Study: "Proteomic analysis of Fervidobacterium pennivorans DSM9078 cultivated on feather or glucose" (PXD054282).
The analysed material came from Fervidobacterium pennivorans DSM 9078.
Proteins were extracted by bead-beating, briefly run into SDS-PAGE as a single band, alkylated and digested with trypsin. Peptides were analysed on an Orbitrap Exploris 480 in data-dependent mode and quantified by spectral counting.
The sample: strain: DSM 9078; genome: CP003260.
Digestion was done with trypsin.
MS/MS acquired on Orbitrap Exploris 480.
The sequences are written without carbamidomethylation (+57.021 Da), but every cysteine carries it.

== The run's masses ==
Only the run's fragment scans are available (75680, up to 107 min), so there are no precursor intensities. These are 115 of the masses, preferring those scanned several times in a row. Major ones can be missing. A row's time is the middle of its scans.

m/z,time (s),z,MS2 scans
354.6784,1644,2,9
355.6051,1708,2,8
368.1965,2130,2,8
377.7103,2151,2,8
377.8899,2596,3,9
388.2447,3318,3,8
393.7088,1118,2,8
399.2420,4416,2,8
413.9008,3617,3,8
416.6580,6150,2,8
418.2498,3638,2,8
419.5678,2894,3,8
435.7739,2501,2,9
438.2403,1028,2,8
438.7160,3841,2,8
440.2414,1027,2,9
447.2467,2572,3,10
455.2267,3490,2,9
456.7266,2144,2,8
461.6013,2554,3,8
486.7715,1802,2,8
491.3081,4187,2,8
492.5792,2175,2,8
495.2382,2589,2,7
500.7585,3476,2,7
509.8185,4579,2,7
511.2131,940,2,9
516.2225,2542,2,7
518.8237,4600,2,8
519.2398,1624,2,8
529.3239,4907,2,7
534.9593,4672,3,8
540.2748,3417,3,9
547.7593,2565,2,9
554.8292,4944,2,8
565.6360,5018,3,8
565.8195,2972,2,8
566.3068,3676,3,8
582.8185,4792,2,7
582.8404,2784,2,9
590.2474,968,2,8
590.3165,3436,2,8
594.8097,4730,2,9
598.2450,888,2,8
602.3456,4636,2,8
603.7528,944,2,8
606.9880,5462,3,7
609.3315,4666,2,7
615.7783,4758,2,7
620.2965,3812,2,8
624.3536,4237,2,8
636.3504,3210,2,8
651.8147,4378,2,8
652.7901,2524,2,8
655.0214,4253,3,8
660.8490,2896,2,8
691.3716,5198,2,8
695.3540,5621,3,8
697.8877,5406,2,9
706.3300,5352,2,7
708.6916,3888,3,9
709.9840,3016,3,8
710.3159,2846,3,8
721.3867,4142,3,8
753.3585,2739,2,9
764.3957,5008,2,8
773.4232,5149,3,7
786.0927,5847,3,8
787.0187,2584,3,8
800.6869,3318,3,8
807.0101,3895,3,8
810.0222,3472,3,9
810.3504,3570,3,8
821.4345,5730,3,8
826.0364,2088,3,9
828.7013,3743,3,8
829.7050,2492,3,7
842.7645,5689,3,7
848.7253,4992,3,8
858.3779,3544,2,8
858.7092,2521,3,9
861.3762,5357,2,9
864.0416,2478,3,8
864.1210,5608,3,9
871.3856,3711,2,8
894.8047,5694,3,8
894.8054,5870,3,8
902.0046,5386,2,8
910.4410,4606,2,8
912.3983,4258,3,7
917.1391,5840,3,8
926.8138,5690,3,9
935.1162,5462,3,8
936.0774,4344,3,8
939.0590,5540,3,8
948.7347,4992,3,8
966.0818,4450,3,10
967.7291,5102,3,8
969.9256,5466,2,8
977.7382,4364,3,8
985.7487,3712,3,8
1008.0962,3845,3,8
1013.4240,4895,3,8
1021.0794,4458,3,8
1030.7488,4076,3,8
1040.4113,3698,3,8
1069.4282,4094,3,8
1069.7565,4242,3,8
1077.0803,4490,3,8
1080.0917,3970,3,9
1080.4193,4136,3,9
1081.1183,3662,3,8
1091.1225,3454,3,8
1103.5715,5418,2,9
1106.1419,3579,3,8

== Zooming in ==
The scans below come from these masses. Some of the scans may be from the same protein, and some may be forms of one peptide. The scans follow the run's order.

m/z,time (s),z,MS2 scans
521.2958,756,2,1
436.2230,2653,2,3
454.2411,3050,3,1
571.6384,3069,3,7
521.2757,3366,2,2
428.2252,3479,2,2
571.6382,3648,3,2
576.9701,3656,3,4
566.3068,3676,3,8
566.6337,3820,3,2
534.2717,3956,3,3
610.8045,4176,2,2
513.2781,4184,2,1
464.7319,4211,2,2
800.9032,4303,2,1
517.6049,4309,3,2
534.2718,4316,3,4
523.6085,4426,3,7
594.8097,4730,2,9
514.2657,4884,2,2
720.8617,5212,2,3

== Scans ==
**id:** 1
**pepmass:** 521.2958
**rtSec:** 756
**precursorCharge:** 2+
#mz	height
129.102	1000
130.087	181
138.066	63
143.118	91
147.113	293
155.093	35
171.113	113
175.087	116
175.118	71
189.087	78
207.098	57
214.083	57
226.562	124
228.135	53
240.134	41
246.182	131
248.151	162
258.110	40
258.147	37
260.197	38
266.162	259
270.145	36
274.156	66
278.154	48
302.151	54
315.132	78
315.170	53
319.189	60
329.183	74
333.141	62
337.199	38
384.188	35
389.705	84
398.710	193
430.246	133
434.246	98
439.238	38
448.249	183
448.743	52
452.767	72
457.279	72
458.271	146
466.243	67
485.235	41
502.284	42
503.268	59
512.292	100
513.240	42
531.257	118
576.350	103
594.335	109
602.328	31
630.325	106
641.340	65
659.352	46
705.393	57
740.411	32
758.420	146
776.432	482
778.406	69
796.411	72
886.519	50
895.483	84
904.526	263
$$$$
Ranking:
- HKAEKW(+15.99)VK (prob. 0.90)
Annotation: 129.10 (y1-H2O), 130.09 (y1-NH3), 147.11 (y1), 240.13 (int(EK-H2O)), 246.18 (y2), 248.15 (b2-H2O), 258.15 (int(EK)), 266.16 (b2), 274.16 (int(W(+15.99)V-CO)), 302.15 (int(W(+15.99)V)), 319.19 (b3-H2O), 329.18 (int(KAE)), 337.20 (b3), 389.71 (b6-H2O++), 398.71 (b6++), 430.25 (y3-H2O), 439.24 (b7-H2O++), 452.77 (y7++), 457.28 (int(KAEK)), 466.24 (b4), 512.29 (precursor-H2O++), 531.26 (int(AEKW(+15.99))), 576.35 (y4), 594.34 (b5), 705.39 (y5), 758.42 (y6-H2O), 776.43 (y6), 778.41 (b6-H2O), 796.41 (b6), 886.52 (y7-H2O), 895.48 (b7), 904.53 (y7)

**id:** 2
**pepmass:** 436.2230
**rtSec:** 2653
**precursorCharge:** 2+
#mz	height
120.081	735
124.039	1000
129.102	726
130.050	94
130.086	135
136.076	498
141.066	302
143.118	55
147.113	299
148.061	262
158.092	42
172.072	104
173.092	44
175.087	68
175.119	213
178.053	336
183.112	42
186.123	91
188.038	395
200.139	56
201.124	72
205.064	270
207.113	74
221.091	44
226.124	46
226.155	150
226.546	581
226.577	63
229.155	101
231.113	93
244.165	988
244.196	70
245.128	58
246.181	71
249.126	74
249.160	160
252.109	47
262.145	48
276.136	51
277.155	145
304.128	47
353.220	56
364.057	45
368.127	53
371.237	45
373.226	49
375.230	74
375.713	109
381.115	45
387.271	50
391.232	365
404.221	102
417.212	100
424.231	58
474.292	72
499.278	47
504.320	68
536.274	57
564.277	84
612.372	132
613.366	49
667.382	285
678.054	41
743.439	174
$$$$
Ranking:
- GM(+15.99)YIFPK (prob. 0.99)
Annotation: 120.08 (imm F), 129.10 (y1-H2O), 130.09 (y1-NH3), 136.08 (imm Y), 141.07 (b2-CH4SO), 147.11 (y1), 205.06 (b2), 226.16 (y2-H2O), 244.17 (y2), 304.13 (b3-CH4SO), 368.13 (b3), 373.23 (y3-H2O), 391.23 (y3), 404.22 (precursor-CH4SO++), 417.21 (b4-CH4SO), 504.32 (y4), 667.38 (y5)

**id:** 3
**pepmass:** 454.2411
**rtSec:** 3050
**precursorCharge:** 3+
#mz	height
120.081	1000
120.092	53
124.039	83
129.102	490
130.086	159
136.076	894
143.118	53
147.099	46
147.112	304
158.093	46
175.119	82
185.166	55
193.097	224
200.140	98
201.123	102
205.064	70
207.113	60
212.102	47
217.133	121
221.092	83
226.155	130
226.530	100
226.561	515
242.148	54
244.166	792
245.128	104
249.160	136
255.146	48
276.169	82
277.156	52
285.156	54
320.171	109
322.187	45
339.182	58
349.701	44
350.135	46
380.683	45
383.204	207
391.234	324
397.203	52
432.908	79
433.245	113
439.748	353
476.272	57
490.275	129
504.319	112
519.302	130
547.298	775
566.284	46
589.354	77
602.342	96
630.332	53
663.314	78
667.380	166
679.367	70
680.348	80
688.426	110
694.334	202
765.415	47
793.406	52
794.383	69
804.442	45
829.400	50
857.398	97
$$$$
Relative to scan 2, the neutral mass is about 489.27 Da heavier. The peaks in common include that scan's y1, y2, y3, y4 and y5. Shifted by that mass: that scan's b2 to 694.33 (b6 here), b3 to 857.40 (b7 here).
Ranking:
- RYLGGM(+15.99)YIFPK (prob. 0.99)
Annotation: 120.08 (imm F), 129.10 (y1-H2O), 130.09 (y1-NH3), 136.08 (imm Y), 147.11 (y1), 205.06 (int(GM(+15.99))), 217.13 (b3++), 226.16 (y2-H2O), 244.17 (y2), 245.13 (int(FP)), 249.16 (int(YL-CO)), 277.16 (int(YL)), 320.17 (b2), 391.23 (y3), 432.91 (precursor-CH4SO+++), 433.25 (precursor-CH4SO+++ 13C), 490.28 (b4), 504.32 (y4), 519.30 (a5), 547.30 (b5), 630.33 (b6-CH4SO), 667.38 (y5), 694.33 (b6), 829.40 (a7), 857.40 (b7)

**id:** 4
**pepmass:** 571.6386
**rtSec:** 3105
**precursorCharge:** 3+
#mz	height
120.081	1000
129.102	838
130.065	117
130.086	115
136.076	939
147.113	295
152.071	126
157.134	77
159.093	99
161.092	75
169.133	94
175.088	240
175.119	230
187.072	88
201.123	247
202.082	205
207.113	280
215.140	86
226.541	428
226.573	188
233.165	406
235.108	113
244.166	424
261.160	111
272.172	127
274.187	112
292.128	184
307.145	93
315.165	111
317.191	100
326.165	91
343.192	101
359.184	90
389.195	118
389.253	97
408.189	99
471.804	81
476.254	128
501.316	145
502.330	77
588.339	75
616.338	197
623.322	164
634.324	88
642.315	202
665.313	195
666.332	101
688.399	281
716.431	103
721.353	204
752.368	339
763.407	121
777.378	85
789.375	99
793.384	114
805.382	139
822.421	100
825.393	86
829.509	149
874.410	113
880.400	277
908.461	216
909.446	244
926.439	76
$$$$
Ranking:
- KFAEFW(+15.99)TVDAINKK (prob. 0.75)
- anything else (prob. 0.25)
Annotation: 120.08 (imm F), 129.10 (y1-H2O), 130.09 (y1-NH3), 147.11 (y1), 159.09 (imm W), 389.25 (y3), 476.25 (b4), 502.33 (y4), 623.32 (b5), 688.40 (y6), 825.39 (b6), 926.44 (b7)

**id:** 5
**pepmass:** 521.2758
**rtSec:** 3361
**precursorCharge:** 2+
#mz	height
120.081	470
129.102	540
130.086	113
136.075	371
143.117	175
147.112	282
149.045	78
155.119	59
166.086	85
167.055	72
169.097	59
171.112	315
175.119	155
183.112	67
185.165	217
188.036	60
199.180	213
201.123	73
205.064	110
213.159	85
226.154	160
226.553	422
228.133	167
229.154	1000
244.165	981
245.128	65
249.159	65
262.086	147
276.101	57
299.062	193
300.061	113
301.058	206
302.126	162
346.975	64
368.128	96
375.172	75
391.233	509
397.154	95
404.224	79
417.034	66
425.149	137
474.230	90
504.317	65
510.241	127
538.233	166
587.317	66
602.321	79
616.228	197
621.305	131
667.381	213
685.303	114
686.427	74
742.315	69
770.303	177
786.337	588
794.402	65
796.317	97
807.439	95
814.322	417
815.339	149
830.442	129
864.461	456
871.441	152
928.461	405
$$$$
Relative to scan 2, the neutral mass is about 170.11 Da heavier. Shared peaks include scan 2's y1, y2, y3, y4 and y5. Moved by the same mass: that scan's b2 to 375.17 (b4 here), b3 to 538.23 (b5 here).
Ranking:
- LGGM(+15.99)YIFPK (prob. 0.99)
Annotation: 120.08 (imm F), 129.10 (y1-H2O), 130.09 (y1-NH3), 136.08 (imm Y), 143.12 (a2), 147.11 (y1), 171.11 (b2), 226.15 (y2-H2O), 228.13 (b3), 244.17 (y2), 262.09 (int(GGM(+15.99))), 368.13 (int(GM(+15.99)Y)), 375.17 (b4), 391.23 (y3), 425.15 (int(GGM(+15.99)Y)), 504.32 (y4), 510.24 (a5), 538.23 (b5), 587.32 (b6-CH4SO), 667.38 (y5), 807.44 (y7-CH4SO), 864.46 (y8-CH4SO), 871.44 (y7), 928.46 (y8)

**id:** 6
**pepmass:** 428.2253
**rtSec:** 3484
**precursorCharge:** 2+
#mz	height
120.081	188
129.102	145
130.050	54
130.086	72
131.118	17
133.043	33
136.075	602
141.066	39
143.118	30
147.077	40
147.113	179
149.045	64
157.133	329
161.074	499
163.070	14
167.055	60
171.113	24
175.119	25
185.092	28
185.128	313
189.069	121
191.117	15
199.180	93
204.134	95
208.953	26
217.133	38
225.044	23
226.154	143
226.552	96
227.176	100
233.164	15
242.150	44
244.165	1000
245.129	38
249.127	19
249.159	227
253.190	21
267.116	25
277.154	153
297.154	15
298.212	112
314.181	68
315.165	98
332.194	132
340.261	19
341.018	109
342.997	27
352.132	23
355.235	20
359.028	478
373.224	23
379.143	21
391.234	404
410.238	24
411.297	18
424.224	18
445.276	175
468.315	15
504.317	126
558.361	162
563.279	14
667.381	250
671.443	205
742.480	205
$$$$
Relative to scan 2, the neutral mass is about 16.00 Da lighter. The peaks in common include scan 2's y1, y2, y3, y4 and y5. Shifted by that mass: scan 2's b2 to 189.07, b3 to 352.13.
Ranking:
- GMYIFPK (prob. 0.98)
Annotation: 120.08 (imm F), 129.10 (y1-H2O), 130.09 (y1-NH3), 136.08 (imm Y), 147.11 (y1), 161.07 (a2), 189.07 (b2), 217.13 (int(FP-CO)), 226.15 (y2-H2O), 244.17 (y2), 245.13 (int(FP)), 249.16 (int(YI-CO)), 277.15 (int(YI)), 352.13 (b3), 373.22 (y3-H2O), 391.23 (y3), 424.22 (int(YIF)), 504.32 (y4), 667.38 (y5)

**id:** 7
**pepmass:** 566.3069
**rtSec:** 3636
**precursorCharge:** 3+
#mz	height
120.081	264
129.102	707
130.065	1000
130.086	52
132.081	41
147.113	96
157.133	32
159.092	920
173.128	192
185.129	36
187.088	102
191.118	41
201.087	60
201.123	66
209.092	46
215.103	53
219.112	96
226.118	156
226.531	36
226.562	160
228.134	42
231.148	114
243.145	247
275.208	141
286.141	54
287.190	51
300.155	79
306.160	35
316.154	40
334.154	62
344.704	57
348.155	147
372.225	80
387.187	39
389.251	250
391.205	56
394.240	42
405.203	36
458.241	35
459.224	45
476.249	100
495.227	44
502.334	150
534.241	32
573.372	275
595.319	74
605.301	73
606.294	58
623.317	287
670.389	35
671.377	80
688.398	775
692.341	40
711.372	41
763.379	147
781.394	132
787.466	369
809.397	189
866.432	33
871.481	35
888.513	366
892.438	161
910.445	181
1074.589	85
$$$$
Ranking:
- KFAEFWTVDAINKK (prob. 0.99)
Annotation: 120.08 (imm F), 129.10 (y1-H2O), 130.09 (y1-NH3), 147.11 (y1), 157.13 (int(AI-CO)), 159.09 (imm W), 173.13 (int(TV-CO)), 185.13 (int(AI)), 191.12 (int(FA-CO)), 201.09 (int(AE)), 201.12 (int(TV)), 215.10 (int(VD)), 219.11 (int(FA)), 228.13 (int(IN)), 243.15 (int(NK)), 275.21 (y2), 286.14 (int(VDA)), 287.19 (y5++), 300.16 (int(DAI)), 306.16 (int(FW-CO)), 334.15 (int(FW)), 344.70 (y6++), 348.16 (int(FAE)), 372.23 (y3-NH3), 387.19 (int(TVDA)), 389.25 (y3), 394.24 (y7++), 405.20 (b6++), 458.24 (b4-H2O), 459.22 (b4-NH3), 476.25 (b4), 495.23 (int(FAEF)), 502.33 (y4), 573.37 (y5), 595.32 (a5), 605.30 (b5-H2O), 606.29 (b5-NH3), 623.32 (b5), 670.39 (y6-H2O), 671.38 (y6-NH3), 688.40 (y6), 711.37 (y12++), 787.47 (y7), 809.40 (b6), 871.48 (y8-NH3), 888.51 (y8), 892.44 (b7-H2O), 910.45 (b7), 1074.59 (y9)

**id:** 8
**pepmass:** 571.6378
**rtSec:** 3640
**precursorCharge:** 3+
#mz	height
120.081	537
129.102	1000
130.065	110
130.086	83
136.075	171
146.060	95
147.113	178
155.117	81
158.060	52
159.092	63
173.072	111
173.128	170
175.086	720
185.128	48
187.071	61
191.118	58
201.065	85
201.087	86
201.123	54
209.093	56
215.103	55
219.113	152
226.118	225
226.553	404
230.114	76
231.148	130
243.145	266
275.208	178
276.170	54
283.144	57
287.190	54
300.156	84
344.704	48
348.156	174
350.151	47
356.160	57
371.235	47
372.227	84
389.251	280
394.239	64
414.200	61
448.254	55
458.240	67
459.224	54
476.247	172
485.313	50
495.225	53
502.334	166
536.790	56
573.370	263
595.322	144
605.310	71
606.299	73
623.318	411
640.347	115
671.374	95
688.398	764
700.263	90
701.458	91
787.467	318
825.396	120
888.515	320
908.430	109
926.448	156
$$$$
Against scan 7, the neutral mass is about 15.99 Da heavier. The peaks in common include scan 7's y4, y5, y5++, y6, y6++, y7, y7++ and y8. Moved by the same mass: that scan's b6 to 825.40, b7 to 926.45.
Ranking:
- KFAEFW(+15.99)TVDAINKK (prob. 0.90)
Annotation: 120.08 (imm F), 129.10 (y1-H2O), 130.09 (y1-NH3), 147.11 (y1), 159.09 (imm W), 173.13 (int(TV-CO)), 185.13 (int(AI)), 187.07 (int(DA)), 191.12 (int(FA-CO)), 201.09 (int(AE)), 201.12 (int(TV)), 215.10 (int(VD)), 219.11 (int(FA)), 230.11 (b4-NH3++), 243.15 (int(NK)), 275.21 (y2), 276.17 (b2), 287.19 (y5++), 300.16 (int(DAI)), 344.70 (y6++), 348.16 (int(FAE)), 350.15 (int(FW(+15.99))), 372.23 (y3-NH3), 389.25 (y3), 394.24 (y7++), 414.20 (int(DAIN)), 448.25 (a4), 458.24 (b4-H2O), 459.22 (b4-NH3), 476.25 (b4), 485.31 (y4-NH3), 495.23 (int(FAEF)), 502.33 (y4), 536.79 (y9-H2O++), 573.37 (y5), 595.32 (a5), 605.31 (b5-H2O), 623.32 (b5), 671.37 (y6-NH3), 688.40 (y6), 787.47 (y7), 825.40 (b6), 888.52 (y8), 908.43 (b7-H2O), 926.45 (b7)

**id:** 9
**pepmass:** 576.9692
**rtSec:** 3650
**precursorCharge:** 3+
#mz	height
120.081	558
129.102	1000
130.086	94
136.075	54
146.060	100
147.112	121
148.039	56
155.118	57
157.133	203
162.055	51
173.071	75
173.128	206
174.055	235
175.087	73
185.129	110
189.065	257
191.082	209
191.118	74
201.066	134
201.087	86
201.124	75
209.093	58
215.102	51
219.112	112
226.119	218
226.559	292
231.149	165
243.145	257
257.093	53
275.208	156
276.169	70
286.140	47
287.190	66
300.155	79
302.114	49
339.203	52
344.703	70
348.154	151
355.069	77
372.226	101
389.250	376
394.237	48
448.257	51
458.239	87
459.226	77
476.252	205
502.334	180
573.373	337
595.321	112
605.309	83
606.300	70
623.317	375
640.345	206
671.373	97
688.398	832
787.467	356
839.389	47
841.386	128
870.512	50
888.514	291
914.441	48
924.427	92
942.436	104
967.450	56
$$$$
Relative to scan 7, this peptide measures about 31.99 Da heavier. The peaks in common include that scan's y4, y5, y5++, y6, y6++, y7, y7++ and y8. Moved by the same mass: that scan's b6 to 841.39, b7 to 942.44.
Ranking:
- KFAEFW(+31.99)TVDAINKK (prob. 0.90)
Annotation: 120.08 (imm F), 129.10 (y1-H2O), 130.09 (y1-NH3), 147.11 (y1), 157.13 (int(AI-CO)), 173.13 (int(TV-CO)), 185.13 (int(AI)), 191.12 (int(FA-CO)), 201.09 (int(AE)), 201.12 (int(TV)), 215.10 (int(VD)), 219.11 (int(FA)), 243.15 (int(NK)), 275.21 (y2), 276.17 (b2), 286.14 (int(VDA)), 287.19 (y5++), 300.16 (int(DAI)), 344.70 (y6++), 348.15 (int(FAE)), 372.23 (y3-NH3), 389.25 (y3), 394.24 (y7++), 448.26 (a4), 458.24 (b4-H2O), 459.23 (b4-NH3), 476.25 (b4), 502.33 (y4), 573.37 (y5), 595.32 (a5), 605.31 (b5-H2O), 623.32 (b5), 671.37 (y6-NH3), 688.40 (y6), 787.47 (y7), 841.39 (b6), 870.51 (y8-H2O), 888.51 (y8), 914.44 (a7), 924.43 (b7-H2O), 942.44 (b7)

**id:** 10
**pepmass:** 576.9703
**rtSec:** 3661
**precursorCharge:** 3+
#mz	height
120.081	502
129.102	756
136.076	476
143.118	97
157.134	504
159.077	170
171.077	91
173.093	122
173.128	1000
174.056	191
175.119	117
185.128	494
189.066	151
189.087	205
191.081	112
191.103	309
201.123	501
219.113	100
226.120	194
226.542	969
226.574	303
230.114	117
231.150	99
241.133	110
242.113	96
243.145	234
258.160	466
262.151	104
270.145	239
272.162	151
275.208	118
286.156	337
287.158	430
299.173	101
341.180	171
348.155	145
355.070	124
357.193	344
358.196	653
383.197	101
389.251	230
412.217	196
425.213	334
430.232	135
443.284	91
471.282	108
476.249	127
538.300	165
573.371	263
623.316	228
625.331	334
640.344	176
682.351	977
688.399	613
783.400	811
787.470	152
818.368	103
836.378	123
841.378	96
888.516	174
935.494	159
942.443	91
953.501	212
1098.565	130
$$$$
Same precursor as scan 9 and at about the same time. Recurring here: that scan's b6, b7, y2, y3, y5, y6, y7 and y8.
Ranking:
- KFAEFW(+31.99)TVDAINKK (prob. 0.90)
Annotation: 120.08 (imm F), 129.10 (y1-H2O), 230.11 (b4-NH3++), 258.16 (b2-H2O), 275.21 (y2), 299.17 (int(AIN)), 348.16 (int(FAE)), 389.25 (y3), 476.25 (b4), 573.37 (y5), 623.32 (b5), 688.40 (y6), 787.47 (y7), 841.38 (b6), 888.52 (y8), 942.44 (b7)

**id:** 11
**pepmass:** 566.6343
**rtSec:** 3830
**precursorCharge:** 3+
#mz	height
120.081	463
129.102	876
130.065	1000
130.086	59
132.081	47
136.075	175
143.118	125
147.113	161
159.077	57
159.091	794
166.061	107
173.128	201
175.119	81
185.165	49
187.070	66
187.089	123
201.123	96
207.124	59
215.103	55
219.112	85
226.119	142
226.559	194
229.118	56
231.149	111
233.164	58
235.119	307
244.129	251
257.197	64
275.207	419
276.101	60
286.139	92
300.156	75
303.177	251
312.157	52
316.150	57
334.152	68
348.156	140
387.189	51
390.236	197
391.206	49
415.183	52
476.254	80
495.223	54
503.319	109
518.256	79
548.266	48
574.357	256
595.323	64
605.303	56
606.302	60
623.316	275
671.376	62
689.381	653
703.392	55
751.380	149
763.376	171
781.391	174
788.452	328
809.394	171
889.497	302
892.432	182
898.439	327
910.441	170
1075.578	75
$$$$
Compared with scan 7, the neutral mass is about 0.98 Da heavier. The peaks in common include scan 7's b4, b5, b6, b7, y1 and y2. Shifted by that mass: scan 7's y3 to 390.24, y4 to 503.32, y5 to 574.36, y6 to 689.38, y7 to 788.45.
Ranking:
- KFAEFWTVDAIN(+0.98)KK (prob. 0.99)
Annotation: 120.08 (imm F), 129.10 (y1-H2O), 130.09 (y1-NH3), 147.11 (y1), 159.08 (int(DA-CO)), 159.09 (imm W), 173.13 (int(TV-CO)), 187.07 (int(DA)), 201.12 (int(TV)), 215.10 (int(VD)), 219.11 (int(FA)), 229.12 (int(IN(+0.98))), 244.13 (int(N(+0.98)K)), 257.20 (y2-H2O), 275.21 (y2), 286.14 (int(VDA)), 300.16 (int(DAI)), 312.16 (b5++), 316.15 (int(TVD)), 348.16 (int(FAE)), 387.19 (int(TVDA)), 390.24 (y3), 415.18 (int(DAIN(+0.98))), 476.25 (b4), 495.22 (int(FAEF)), 503.32 (y4), 574.36 (y5), 595.32 (a5), 605.30 (b5-H2O), 606.30 (b5-NH3), 623.32 (b5), 671.38 (y6-H2O), 689.38 (y6), 788.45 (y7), 809.39 (b6), 889.50 (y8), 892.43 (b7-H2O), 910.44 (b7), 1075.58 (y9)

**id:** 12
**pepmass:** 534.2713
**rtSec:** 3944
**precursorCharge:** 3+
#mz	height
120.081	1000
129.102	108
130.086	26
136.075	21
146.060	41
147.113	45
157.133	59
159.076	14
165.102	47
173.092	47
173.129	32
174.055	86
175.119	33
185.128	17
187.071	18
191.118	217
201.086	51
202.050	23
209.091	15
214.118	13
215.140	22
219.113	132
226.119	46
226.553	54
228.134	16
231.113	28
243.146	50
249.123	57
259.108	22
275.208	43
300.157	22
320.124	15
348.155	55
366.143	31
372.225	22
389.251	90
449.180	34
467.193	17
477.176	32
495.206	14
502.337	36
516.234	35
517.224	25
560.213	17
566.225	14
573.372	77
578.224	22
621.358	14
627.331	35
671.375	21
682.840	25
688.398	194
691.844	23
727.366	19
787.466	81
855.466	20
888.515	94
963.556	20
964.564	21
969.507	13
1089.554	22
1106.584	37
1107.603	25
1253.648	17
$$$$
Against scan 9, the neutral mass is about 128.09 Da lighter. The peaks in common include that scan's y1, y2, y3, y4, y5, y6, y7 and y8. Shifted by that mass: scan 9's b4 to 348.16 (b3 here).
Ranking:
- FAEFW(+31.99)TVDAINKK (prob. 0.90)
Annotation: 120.08 (imm F), 129.10 (y1-H2O), 130.09 (y1-NH3), 147.11 (y1), 157.13 (int(AI-CO)), 159.08 (int(DA-CO)), 173.09 (int(AE-CO)), 185.13 (int(AI)), 187.07 (int(DA)), 191.12 (a2), 201.09 (int(AE)), 219.11 (b2), 228.13 (int(IN)), 243.15 (int(NK)), 275.21 (y2), 300.16 (int(DAI)), 320.12 (int(W(+31.99)T)), 348.16 (b3), 366.14 (int(FW(+31.99))), 372.23 (y3-NH3), 389.25 (y3), 449.18 (int(FW(+31.99)T-H2O)), 467.19 (int(FW(+31.99)T)), 502.34 (y4), 566.23 (int(AEFW(+31.99))), 573.37 (y5), 627.33 (y10++), 671.38 (y6-NH3), 682.84 (y11-H2O++), 688.40 (y6), 727.37 (y12++), 787.47 (y7), 888.52 (y8), 1089.55 (y9-NH3), 1106.58 (y9), 1253.65 (y10)

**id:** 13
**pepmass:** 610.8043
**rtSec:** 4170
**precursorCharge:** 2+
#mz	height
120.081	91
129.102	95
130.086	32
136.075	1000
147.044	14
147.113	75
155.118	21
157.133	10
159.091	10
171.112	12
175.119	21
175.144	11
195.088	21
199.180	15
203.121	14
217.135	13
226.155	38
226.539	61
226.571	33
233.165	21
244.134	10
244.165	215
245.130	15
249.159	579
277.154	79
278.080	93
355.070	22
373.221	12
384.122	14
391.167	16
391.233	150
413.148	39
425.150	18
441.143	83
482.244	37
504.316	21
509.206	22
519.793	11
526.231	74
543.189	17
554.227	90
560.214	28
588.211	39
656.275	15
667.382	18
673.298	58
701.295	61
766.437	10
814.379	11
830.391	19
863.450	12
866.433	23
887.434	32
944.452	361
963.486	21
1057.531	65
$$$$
Relative to scan 6, the neutral mass is about 365.16 Da heavier. Shared peaks include that scan's y1, y2, y3, y4 and y5. Shifted by that mass: scan 6's b2 to 554.23 (b5 here).
Ranking:
- YLGGM(+31.99)YIFPK (prob. 0.90)
Annotation: 120.08 (imm F), 129.10 (y1-H2O), 130.09 (y1-NH3), 136.08 (imm Y), 147.11 (y1), 171.11 (int(LG)), 217.14 (int(FP-CO)), 226.16 (y2-H2O), 244.17 (y2), 245.13 (int(FP)), 249.16 (a2), 277.15 (b2), 278.08 (int(GGM(+31.99))), 373.22 (y3-H2O), 384.12 (int(GM(+31.99)Y)), 391.17 (int(LGGM(+31.99))), 391.23 (y3), 441.14 (int(GGM(+31.99)Y)), 504.32 (y4), 526.23 (a5), 554.23 (b5), 667.38 (y5), 887.43 (y7), 944.45 (y8), 1057.53 (y9)

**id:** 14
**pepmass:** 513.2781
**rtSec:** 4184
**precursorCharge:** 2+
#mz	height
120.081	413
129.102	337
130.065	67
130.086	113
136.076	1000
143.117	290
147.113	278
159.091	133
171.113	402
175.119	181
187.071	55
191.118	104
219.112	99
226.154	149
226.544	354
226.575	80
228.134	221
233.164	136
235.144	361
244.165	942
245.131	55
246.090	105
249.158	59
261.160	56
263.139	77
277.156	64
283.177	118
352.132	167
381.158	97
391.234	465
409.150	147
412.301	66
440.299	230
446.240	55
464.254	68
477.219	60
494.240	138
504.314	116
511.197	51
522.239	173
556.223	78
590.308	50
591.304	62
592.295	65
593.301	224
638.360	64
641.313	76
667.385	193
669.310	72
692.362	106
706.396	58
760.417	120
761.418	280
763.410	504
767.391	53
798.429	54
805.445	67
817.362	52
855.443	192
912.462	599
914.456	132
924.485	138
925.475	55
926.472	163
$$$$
Relative to scan 5, this peptide measures about 16.00 Da lighter. Recurring here: scan 5's b2, b3, y1, y2, y3, y4 and y5. Shifted by that mass: scan 5's b5 to 522.24, y7 to 855.44, y8 to 912.46.
Ranking:
- LGGMYIFPK (prob. 0.99)
Annotation: 120.08 (imm F), 129.10 (y1-H2O), 130.09 (y1-NH3), 136.08 (imm Y), 143.12 (a2), 147.11 (y1), 171.11 (b2), 226.15 (y2-H2O), 228.13 (b3), 233.16 (int(IF-CO)), 244.17 (y2), 246.09 (int(GGM)), 249.16 (int(YI-CO)), 261.16 (int(IF)), 277.16 (int(YI)), 352.13 (int(GMY)), 391.23 (y3), 494.24 (a5), 504.31 (y4), 522.24 (b5), 667.39 (y5), 798.43 (y6), 855.44 (y7), 912.46 (y8)

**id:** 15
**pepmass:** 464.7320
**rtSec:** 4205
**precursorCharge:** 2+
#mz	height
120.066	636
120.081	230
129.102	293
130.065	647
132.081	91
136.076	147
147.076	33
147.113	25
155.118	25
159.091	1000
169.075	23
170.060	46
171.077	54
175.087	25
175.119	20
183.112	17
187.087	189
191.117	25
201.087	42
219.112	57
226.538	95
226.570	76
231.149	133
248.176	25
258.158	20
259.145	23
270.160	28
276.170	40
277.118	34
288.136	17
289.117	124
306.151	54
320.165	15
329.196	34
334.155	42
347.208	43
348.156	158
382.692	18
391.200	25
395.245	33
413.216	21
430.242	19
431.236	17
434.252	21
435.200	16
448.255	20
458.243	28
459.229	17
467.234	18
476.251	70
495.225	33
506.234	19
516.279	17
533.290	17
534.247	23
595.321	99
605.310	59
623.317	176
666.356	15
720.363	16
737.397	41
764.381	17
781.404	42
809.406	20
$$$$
Compared with scan 7, the neutral mass is about 768.45 Da lighter. Recurring here: scan 7's b4 and b5. Moved by the same mass: scan 7's y8 to 120.07 (y1 here).
Ranking:
- KFAEFWT (prob. 0.98)
Annotation: 120.07 (y1), 120.08 (imm F), 159.09 (imm W), 191.12 (int(FA-CO)), 201.09 (int(AE)), 219.11 (int(FA)), 248.18 (a2), 258.16 (b2-H2O), 259.15 (b2-NH3), 276.17 (b2), 277.12 (int(EF)), 288.14 (y2-H2O), 329.20 (b3-H2O), 334.16 (int(FW)), 347.21 (b3), 348.16 (int(FAE)), 435.20 (y3-H2O), 448.26 (a4), 458.24 (b4-H2O), 459.23 (b4-NH3), 476.25 (b4), 495.23 (int(FAEF)), 595.32 (a5), 605.31 (b5-H2O), 623.32 (b5)

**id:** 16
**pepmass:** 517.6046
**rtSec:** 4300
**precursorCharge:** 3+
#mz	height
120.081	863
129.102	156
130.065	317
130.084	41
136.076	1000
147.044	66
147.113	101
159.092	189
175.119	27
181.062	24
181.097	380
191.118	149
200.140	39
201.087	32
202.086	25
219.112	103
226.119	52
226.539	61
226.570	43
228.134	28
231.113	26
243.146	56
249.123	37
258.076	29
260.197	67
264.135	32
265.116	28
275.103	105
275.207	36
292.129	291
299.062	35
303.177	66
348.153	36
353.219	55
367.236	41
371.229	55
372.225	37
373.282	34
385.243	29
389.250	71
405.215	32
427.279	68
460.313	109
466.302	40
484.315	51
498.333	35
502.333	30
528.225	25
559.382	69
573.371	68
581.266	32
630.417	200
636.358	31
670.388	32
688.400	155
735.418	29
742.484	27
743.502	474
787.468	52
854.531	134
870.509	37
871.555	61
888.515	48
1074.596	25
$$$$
Ranking: unassigned

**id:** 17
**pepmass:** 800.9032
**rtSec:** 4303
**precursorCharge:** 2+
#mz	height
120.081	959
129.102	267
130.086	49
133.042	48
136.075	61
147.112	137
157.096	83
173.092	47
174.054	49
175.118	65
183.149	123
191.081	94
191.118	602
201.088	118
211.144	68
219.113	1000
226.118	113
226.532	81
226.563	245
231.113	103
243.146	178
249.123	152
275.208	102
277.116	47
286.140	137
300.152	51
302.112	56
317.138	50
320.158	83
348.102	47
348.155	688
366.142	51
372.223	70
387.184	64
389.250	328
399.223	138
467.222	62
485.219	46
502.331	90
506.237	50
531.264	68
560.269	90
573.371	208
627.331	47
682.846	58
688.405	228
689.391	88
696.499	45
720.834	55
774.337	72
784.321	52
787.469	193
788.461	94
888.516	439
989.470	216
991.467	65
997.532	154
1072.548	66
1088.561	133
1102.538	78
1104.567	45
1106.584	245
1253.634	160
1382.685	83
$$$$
The same neutral mass as scan 12, at another charge, but 6 min later. Recurring here: scan 12's y3, y4, y5, y6, y7, y8, y9 and y10++.
Ranking:
- FAEFW(+31.99)TVDAINKK (prob. 0.90)
Annotation: 120.08 (imm F), 129.10 (y1-H2O), 130.09 (y1-NH3), 147.11 (y1), 173.09 (int(AE-CO)), 191.12 (a2), 201.09 (int(AE)), 219.11 (b2), 243.15 (int(NK)), 249.12 (int(EF-CO)), 275.21 (y2), 277.12 (int(EF)), 286.14 (int(VDA)), 320.16 (a3), 348.16 (b3), 366.14 (int(FW(+31.99))), 372.22 (y3-NH3), 389.25 (y3), 399.22 (int(VDAI)), 502.33 (y4), 573.37 (y5), 627.33 (y10++), 682.85 (y11-H2O++), 688.41 (y6), 787.47 (y7), 888.52 (y8), 1088.56 (y9-H2O), 1106.58 (y9), 1382.69 (y11)

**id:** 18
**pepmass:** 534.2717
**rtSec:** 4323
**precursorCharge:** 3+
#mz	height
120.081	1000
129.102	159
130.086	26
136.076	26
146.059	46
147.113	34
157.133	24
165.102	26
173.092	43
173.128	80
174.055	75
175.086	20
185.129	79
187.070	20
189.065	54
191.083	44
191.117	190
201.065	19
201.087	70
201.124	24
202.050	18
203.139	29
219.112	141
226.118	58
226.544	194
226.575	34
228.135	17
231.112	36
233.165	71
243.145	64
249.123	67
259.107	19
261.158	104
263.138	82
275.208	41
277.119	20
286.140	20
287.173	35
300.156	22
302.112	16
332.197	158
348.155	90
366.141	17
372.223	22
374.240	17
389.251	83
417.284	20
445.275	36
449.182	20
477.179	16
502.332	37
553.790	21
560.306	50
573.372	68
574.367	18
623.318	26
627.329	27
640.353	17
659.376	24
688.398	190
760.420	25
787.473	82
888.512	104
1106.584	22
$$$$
The same precursor as scan 12, but 6 min later. Shared peaks include that scan's y3, y4, y5, y6, y7, y8, y9 and y10++.
Ranking:
- FAEFW(+31.99)TVDAINKK (prob. 0.90)
Annotation: 120.08 (imm F), 129.10 (y1-H2O), 130.09 (y1-NH3), 147.11 (y1), 157.13 (int(AI-CO)), 173.09 (int(AE-CO)), 173.13 (int(TV-CO)), 185.13 (int(AI)), 187.07 (int(DA)), 191.12 (a2), 201.09 (int(AE)), 201.12 (int(TV)), 219.11 (b2), 228.14 (int(IN)), 243.15 (int(NK)), 249.12 (int(EF-CO)), 259.11 (int(EF-H2O)), 275.21 (y2), 277.12 (int(EF)), 286.14 (int(VDA)), 300.16 (int(DAI)), 348.16 (b3), 372.22 (y3-NH3), 389.25 (y3), 502.33 (y4), 553.79 (y9++), 573.37 (y5), 627.33 (y10++), 688.40 (y6), 787.47 (y7), 888.51 (y8), 1106.58 (y9)

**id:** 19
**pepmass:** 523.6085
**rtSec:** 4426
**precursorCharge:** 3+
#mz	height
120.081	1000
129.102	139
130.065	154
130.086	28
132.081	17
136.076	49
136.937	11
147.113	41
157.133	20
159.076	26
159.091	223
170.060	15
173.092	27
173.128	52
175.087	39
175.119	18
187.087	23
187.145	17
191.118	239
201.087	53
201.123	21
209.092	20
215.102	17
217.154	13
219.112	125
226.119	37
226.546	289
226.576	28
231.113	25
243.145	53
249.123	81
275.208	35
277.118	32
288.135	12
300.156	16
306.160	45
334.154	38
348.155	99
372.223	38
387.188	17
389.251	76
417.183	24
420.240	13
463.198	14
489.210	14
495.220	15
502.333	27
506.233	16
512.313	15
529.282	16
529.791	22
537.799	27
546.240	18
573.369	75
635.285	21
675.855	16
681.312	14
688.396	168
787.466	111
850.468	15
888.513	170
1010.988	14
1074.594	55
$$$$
Against scan 17, the neutral mass is about 31.99 Da lighter. The peaks in common include that scan's y1, y2, y3, y4, y5, y6, y7 and y8. Moved by the same mass: that scan's y9 to 1074.59.
Ranking:
- FAEFWTVDAINKK (prob. 0.99)
Annotation: 120.08 (imm F), 129.10 (y1-H2O), 130.09 (y1-NH3), 147.11 (y1), 159.09 (imm W), 173.09 (int(AE-CO)), 173.13 (int(TV-CO)), 191.12 (a2), 201.09 (int(AE)), 201.12 (int(TV)), 215.10 (int(VD)), 219.11 (b2), 243.15 (int(NK)), 249.12 (int(EF-CO)), 275.21 (y2), 277.12 (int(EF)), 288.14 (int(WT)), 300.16 (int(DAI)), 306.16 (int(FW-CO)), 334.15 (int(FW)), 348.16 (b3), 372.22 (y3-NH3), 387.19 (int(TVDA)), 389.25 (y3), 463.20 (int(EFW)), 495.22 (b4), 502.33 (y4), 529.28 (y9-NH3++), 537.80 (y9++), 573.37 (y5), 675.86 (y11++), 688.40 (y6), 787.47 (y7), 888.51 (y8), 1074.59 (y9)

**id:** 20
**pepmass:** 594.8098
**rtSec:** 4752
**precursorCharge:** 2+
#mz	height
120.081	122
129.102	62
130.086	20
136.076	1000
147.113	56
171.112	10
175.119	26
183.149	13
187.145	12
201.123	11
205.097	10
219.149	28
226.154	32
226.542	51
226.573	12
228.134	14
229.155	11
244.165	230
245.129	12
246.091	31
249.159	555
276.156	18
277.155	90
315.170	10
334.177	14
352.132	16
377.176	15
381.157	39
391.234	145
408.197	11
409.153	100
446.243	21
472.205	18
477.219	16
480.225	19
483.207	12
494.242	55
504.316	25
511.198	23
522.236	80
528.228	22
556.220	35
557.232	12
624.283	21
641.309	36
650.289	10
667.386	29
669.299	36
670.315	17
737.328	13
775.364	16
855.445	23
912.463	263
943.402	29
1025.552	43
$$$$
Against scan 13, this peptide measures about 31.99 Da lighter. Recurring here: that scan's b2, y1, y2, y3, y4 and y5. Moved by the same mass: scan 13's b5 to 522.24, y7 to 855.45, y8 to 912.46, y9 to 1025.55.
Ranking:
- YLGGMYIFPK (prob. 0.99)
Annotation: 120.08 (imm F), 129.10 (y1-H2O), 130.09 (y1-NH3), 136.08 (imm Y), 147.11 (y1), 171.11 (int(LG)), 226.15 (y2-H2O), 228.13 (int(LGG)), 244.17 (y2), 245.13 (int(FP)), 246.09 (int(GGM)), 249.16 (a2), 277.16 (b2), 334.18 (b3), 352.13 (int(GMY)), 391.23 (y3), 408.20 (int(MYI)), 409.15 (int(GGMY)), 494.24 (a5), 504.32 (y4), 522.24 (b5), 667.39 (y5), 855.45 (y7), 912.46 (y8), 1025.55 (y9)

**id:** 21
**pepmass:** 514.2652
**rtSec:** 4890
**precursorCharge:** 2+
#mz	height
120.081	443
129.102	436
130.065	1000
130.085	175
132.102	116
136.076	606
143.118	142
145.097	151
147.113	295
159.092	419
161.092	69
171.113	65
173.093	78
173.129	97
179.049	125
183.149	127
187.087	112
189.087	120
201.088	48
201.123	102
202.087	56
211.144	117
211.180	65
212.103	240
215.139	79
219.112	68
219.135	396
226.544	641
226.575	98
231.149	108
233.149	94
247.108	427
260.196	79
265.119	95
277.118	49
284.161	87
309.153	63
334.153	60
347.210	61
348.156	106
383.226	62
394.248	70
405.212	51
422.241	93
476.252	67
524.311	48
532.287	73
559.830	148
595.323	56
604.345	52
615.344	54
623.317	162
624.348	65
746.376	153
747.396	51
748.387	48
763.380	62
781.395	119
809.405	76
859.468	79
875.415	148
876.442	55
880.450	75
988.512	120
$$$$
Relative to scan 15, the neutral mass is about 99.07 Da heavier. Recurring here: scan 15's b3, b4 and b5. Moved by the same mass: that scan's y1 to 219.14 (y2 here).
Ranking:
- KFAEFWTV (prob. 0.60)
- anything else (prob. 0.40)
Annotation: 120.08 (imm F), 159.09 (imm W), 201.12 (y2-H2O), 219.14 (y2), 347.21 (b3), 405.21 (y3), 476.25 (b4), 595.32 (a5), 623.32 (b5), 809.41 (b6)

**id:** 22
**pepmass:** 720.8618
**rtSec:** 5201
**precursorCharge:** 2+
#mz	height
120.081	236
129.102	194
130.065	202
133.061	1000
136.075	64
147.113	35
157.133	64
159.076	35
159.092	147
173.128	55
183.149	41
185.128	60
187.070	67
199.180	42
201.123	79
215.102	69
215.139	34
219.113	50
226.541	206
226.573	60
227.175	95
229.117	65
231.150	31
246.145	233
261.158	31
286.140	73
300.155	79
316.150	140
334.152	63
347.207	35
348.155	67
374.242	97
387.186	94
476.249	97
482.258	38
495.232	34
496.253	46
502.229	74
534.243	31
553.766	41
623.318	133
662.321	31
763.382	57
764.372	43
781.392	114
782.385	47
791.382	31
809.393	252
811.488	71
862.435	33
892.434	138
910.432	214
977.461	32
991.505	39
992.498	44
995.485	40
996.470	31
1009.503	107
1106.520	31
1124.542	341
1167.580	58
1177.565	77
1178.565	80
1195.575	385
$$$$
Compared with scan 7, this peptide measures about 256.19 Da lighter. The peaks in common include that scan's b4, b5 and b6. Moved by the same mass: that scan's y3 to 133.06 (y1 here), y4 to 246.15 (y2 here).
Ranking:
- KFAEFWTVDAIN (prob. 0.99)
Annotation: 120.08 (imm F), 133.06 (y1), 157.13 (int(AI-CO)), 159.08 (int(DA-CO)), 159.09 (imm W), 173.13 (int(TV-CO)), 185.13 (int(AI)), 187.07 (int(DA)), 201.12 (int(TV)), 215.10 (int(VD)), 219.11 (int(FA)), 229.12 (y2-NH3), 246.15 (y2), 286.14 (int(VDA)), 300.16 (y3-NH3), 316.15 (int(TVD)), 334.15 (int(FW)), 347.21 (b3), 348.16 (int(FAE)), 387.19 (int(TVDA)), 476.25 (b4), 496.25 (b8-H2O++), 502.23 (int(WTVD)), 553.77 (b9-H2O++), 623.32 (b5), 791.38 (b6-H2O), 809.39 (b6), 892.43 (b7-H2O), 991.51 (b8-H2O), 1009.50 (b8), 1106.52 (b9-H2O), 1124.54 (b9), 1167.58 (a10), 1177.57 (b10-H2O), 1178.57 (b10-H2O 13C), 1195.58 (b10)

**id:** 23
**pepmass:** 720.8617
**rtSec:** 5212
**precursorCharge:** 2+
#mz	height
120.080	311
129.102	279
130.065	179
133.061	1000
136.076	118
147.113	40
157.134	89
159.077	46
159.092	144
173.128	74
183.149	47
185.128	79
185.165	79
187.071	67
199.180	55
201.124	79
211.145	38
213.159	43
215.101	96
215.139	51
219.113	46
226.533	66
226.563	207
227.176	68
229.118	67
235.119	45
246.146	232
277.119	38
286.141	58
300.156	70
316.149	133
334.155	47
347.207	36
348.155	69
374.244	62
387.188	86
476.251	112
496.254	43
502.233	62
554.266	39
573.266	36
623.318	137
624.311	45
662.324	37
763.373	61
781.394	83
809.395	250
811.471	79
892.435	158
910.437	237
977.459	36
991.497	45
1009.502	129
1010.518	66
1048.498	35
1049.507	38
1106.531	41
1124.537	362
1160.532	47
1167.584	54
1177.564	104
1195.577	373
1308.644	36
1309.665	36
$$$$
The same precursor as scan 22 and at about the same time. Recurring here: that scan's b4, b5, b6, b8, b9, b10, y1 and y2.
Ranking:
- KFAEFWTVDAIN (prob. 0.99)
Annotation: 120.08 (imm F), 133.06 (y1), 157.13 (int(AI-CO)), 159.08 (int(DA-CO)), 159.09 (imm W), 173.13 (int(TV-CO)), 185.13 (int(AI)), 187.07 (int(DA)), 201.12 (int(TV)), 215.10 (int(VD)), 219.11 (int(FA)), 229.12 (y2-NH3), 246.15 (y2), 277.12 (int(EF)), 286.14 (int(VDA)), 300.16 (y3-NH3), 316.15 (int(TVD)), 334.16 (int(FW)), 347.21 (b3), 348.16 (int(FAE)), 387.19 (int(TVDA)), 476.25 (b4), 496.25 (b8-H2O++), 554.27 (b9-NH3++), 623.32 (b5), 809.40 (b6), 892.44 (b7-H2O), 910.44 (b7), 991.50 (b8-H2O), 1009.50 (b8), 1106.53 (b9-H2O), 1124.54 (b9), 1167.58 (a10), 1177.56 (b10-H2O), 1195.58 (b10)

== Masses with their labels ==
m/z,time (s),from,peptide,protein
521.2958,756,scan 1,HKAEKW(+15.99)VK,"ABC-type dipeptide transport system, periplasmic component (H9UEE5)"
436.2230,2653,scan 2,GM(+15.99)YIFPK,"ABC-type dipeptide transport system, periplasmic component (H9UEE5)"
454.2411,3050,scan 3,RYLGGM(+15.99)YIFPK,"ABC-type dipeptide transport system, periplasmic component (H9UEE5)"
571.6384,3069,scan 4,KFAEFW(+15.99)TVDAINKK (uncertain),"ABC-type dipeptide transport system, periplasmic component (H9UEE5), if the peptide is right"
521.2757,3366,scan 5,LGGM(+15.99)YIFPK,"ABC-type dipeptide transport system, periplasmic component (H9UEE5)"
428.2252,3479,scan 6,GMYIFPK,"ABC-type dipeptide transport system, periplasmic component (H9UEE5)"
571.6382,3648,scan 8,KFAEFW(+15.99)TVDAINKK,"ABC-type dipeptide transport system, periplasmic component (H9UEE5)"
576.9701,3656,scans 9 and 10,KFAEFW(+31.99)TVDAINKK,"ABC-type dipeptide transport system, periplasmic component (H9UEE5)"
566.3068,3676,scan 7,KFAEFWTVDAINKK,"ABC-type dipeptide transport system, periplasmic component (H9UEE5)"
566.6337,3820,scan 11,KFAEFWTVDAIN(+0.98)KK,"ABC-type dipeptide transport system, periplasmic component (H9UEE5)"
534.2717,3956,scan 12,FAEFW(+31.99)TVDAINKK,"ABC-type dipeptide transport system, periplasmic component (H9UEE5)"
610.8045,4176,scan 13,YLGGM(+31.99)YIFPK,"ABC-type dipeptide transport system, periplasmic component (H9UEE5)"
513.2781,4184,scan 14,LGGMYIFPK,"ABC-type dipeptide transport system, periplasmic component (H9UEE5)"
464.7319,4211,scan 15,KFAEFWT,"ABC-type dipeptide transport system, periplasmic component (H9UEE5)"
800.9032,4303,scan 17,FAEFW(+31.99)TVDAINKK,"ABC-type dipeptide transport system, periplasmic component (H9UEE5)"
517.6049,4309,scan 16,no label,-
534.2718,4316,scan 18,FAEFW(+31.99)TVDAINKK,"ABC-type dipeptide transport system, periplasmic component (H9UEE5)"
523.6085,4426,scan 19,FAEFWTVDAINKK,"ABC-type dipeptide transport system, periplasmic component (H9UEE5)"
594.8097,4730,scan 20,YLGGMYIFPK,"ABC-type dipeptide transport system, periplasmic component (H9UEE5)"
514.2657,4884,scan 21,KFAEFWTV (uncertain),"ABC-type dipeptide transport system, periplasmic component (H9UEE5), if the peptide is right"
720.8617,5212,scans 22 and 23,KFAEFWTVDAIN,"ABC-type dipeptide transport system, periplasmic component (H9UEE5)"

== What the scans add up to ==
- Scans 1, 2, 3, 5, 6, 7, 8, 9, 10, 11, 12, 13, 14, 15, 17, 18, 19, 20, 22 and 23: 9 peptides of ABC-type dipeptide transport system, periplasmic component (Ferpe_1837, H9UEE5). These scans cover residues 173-191 and 194-207 of its 577 residues. Scans 4 and 21 may belong here too.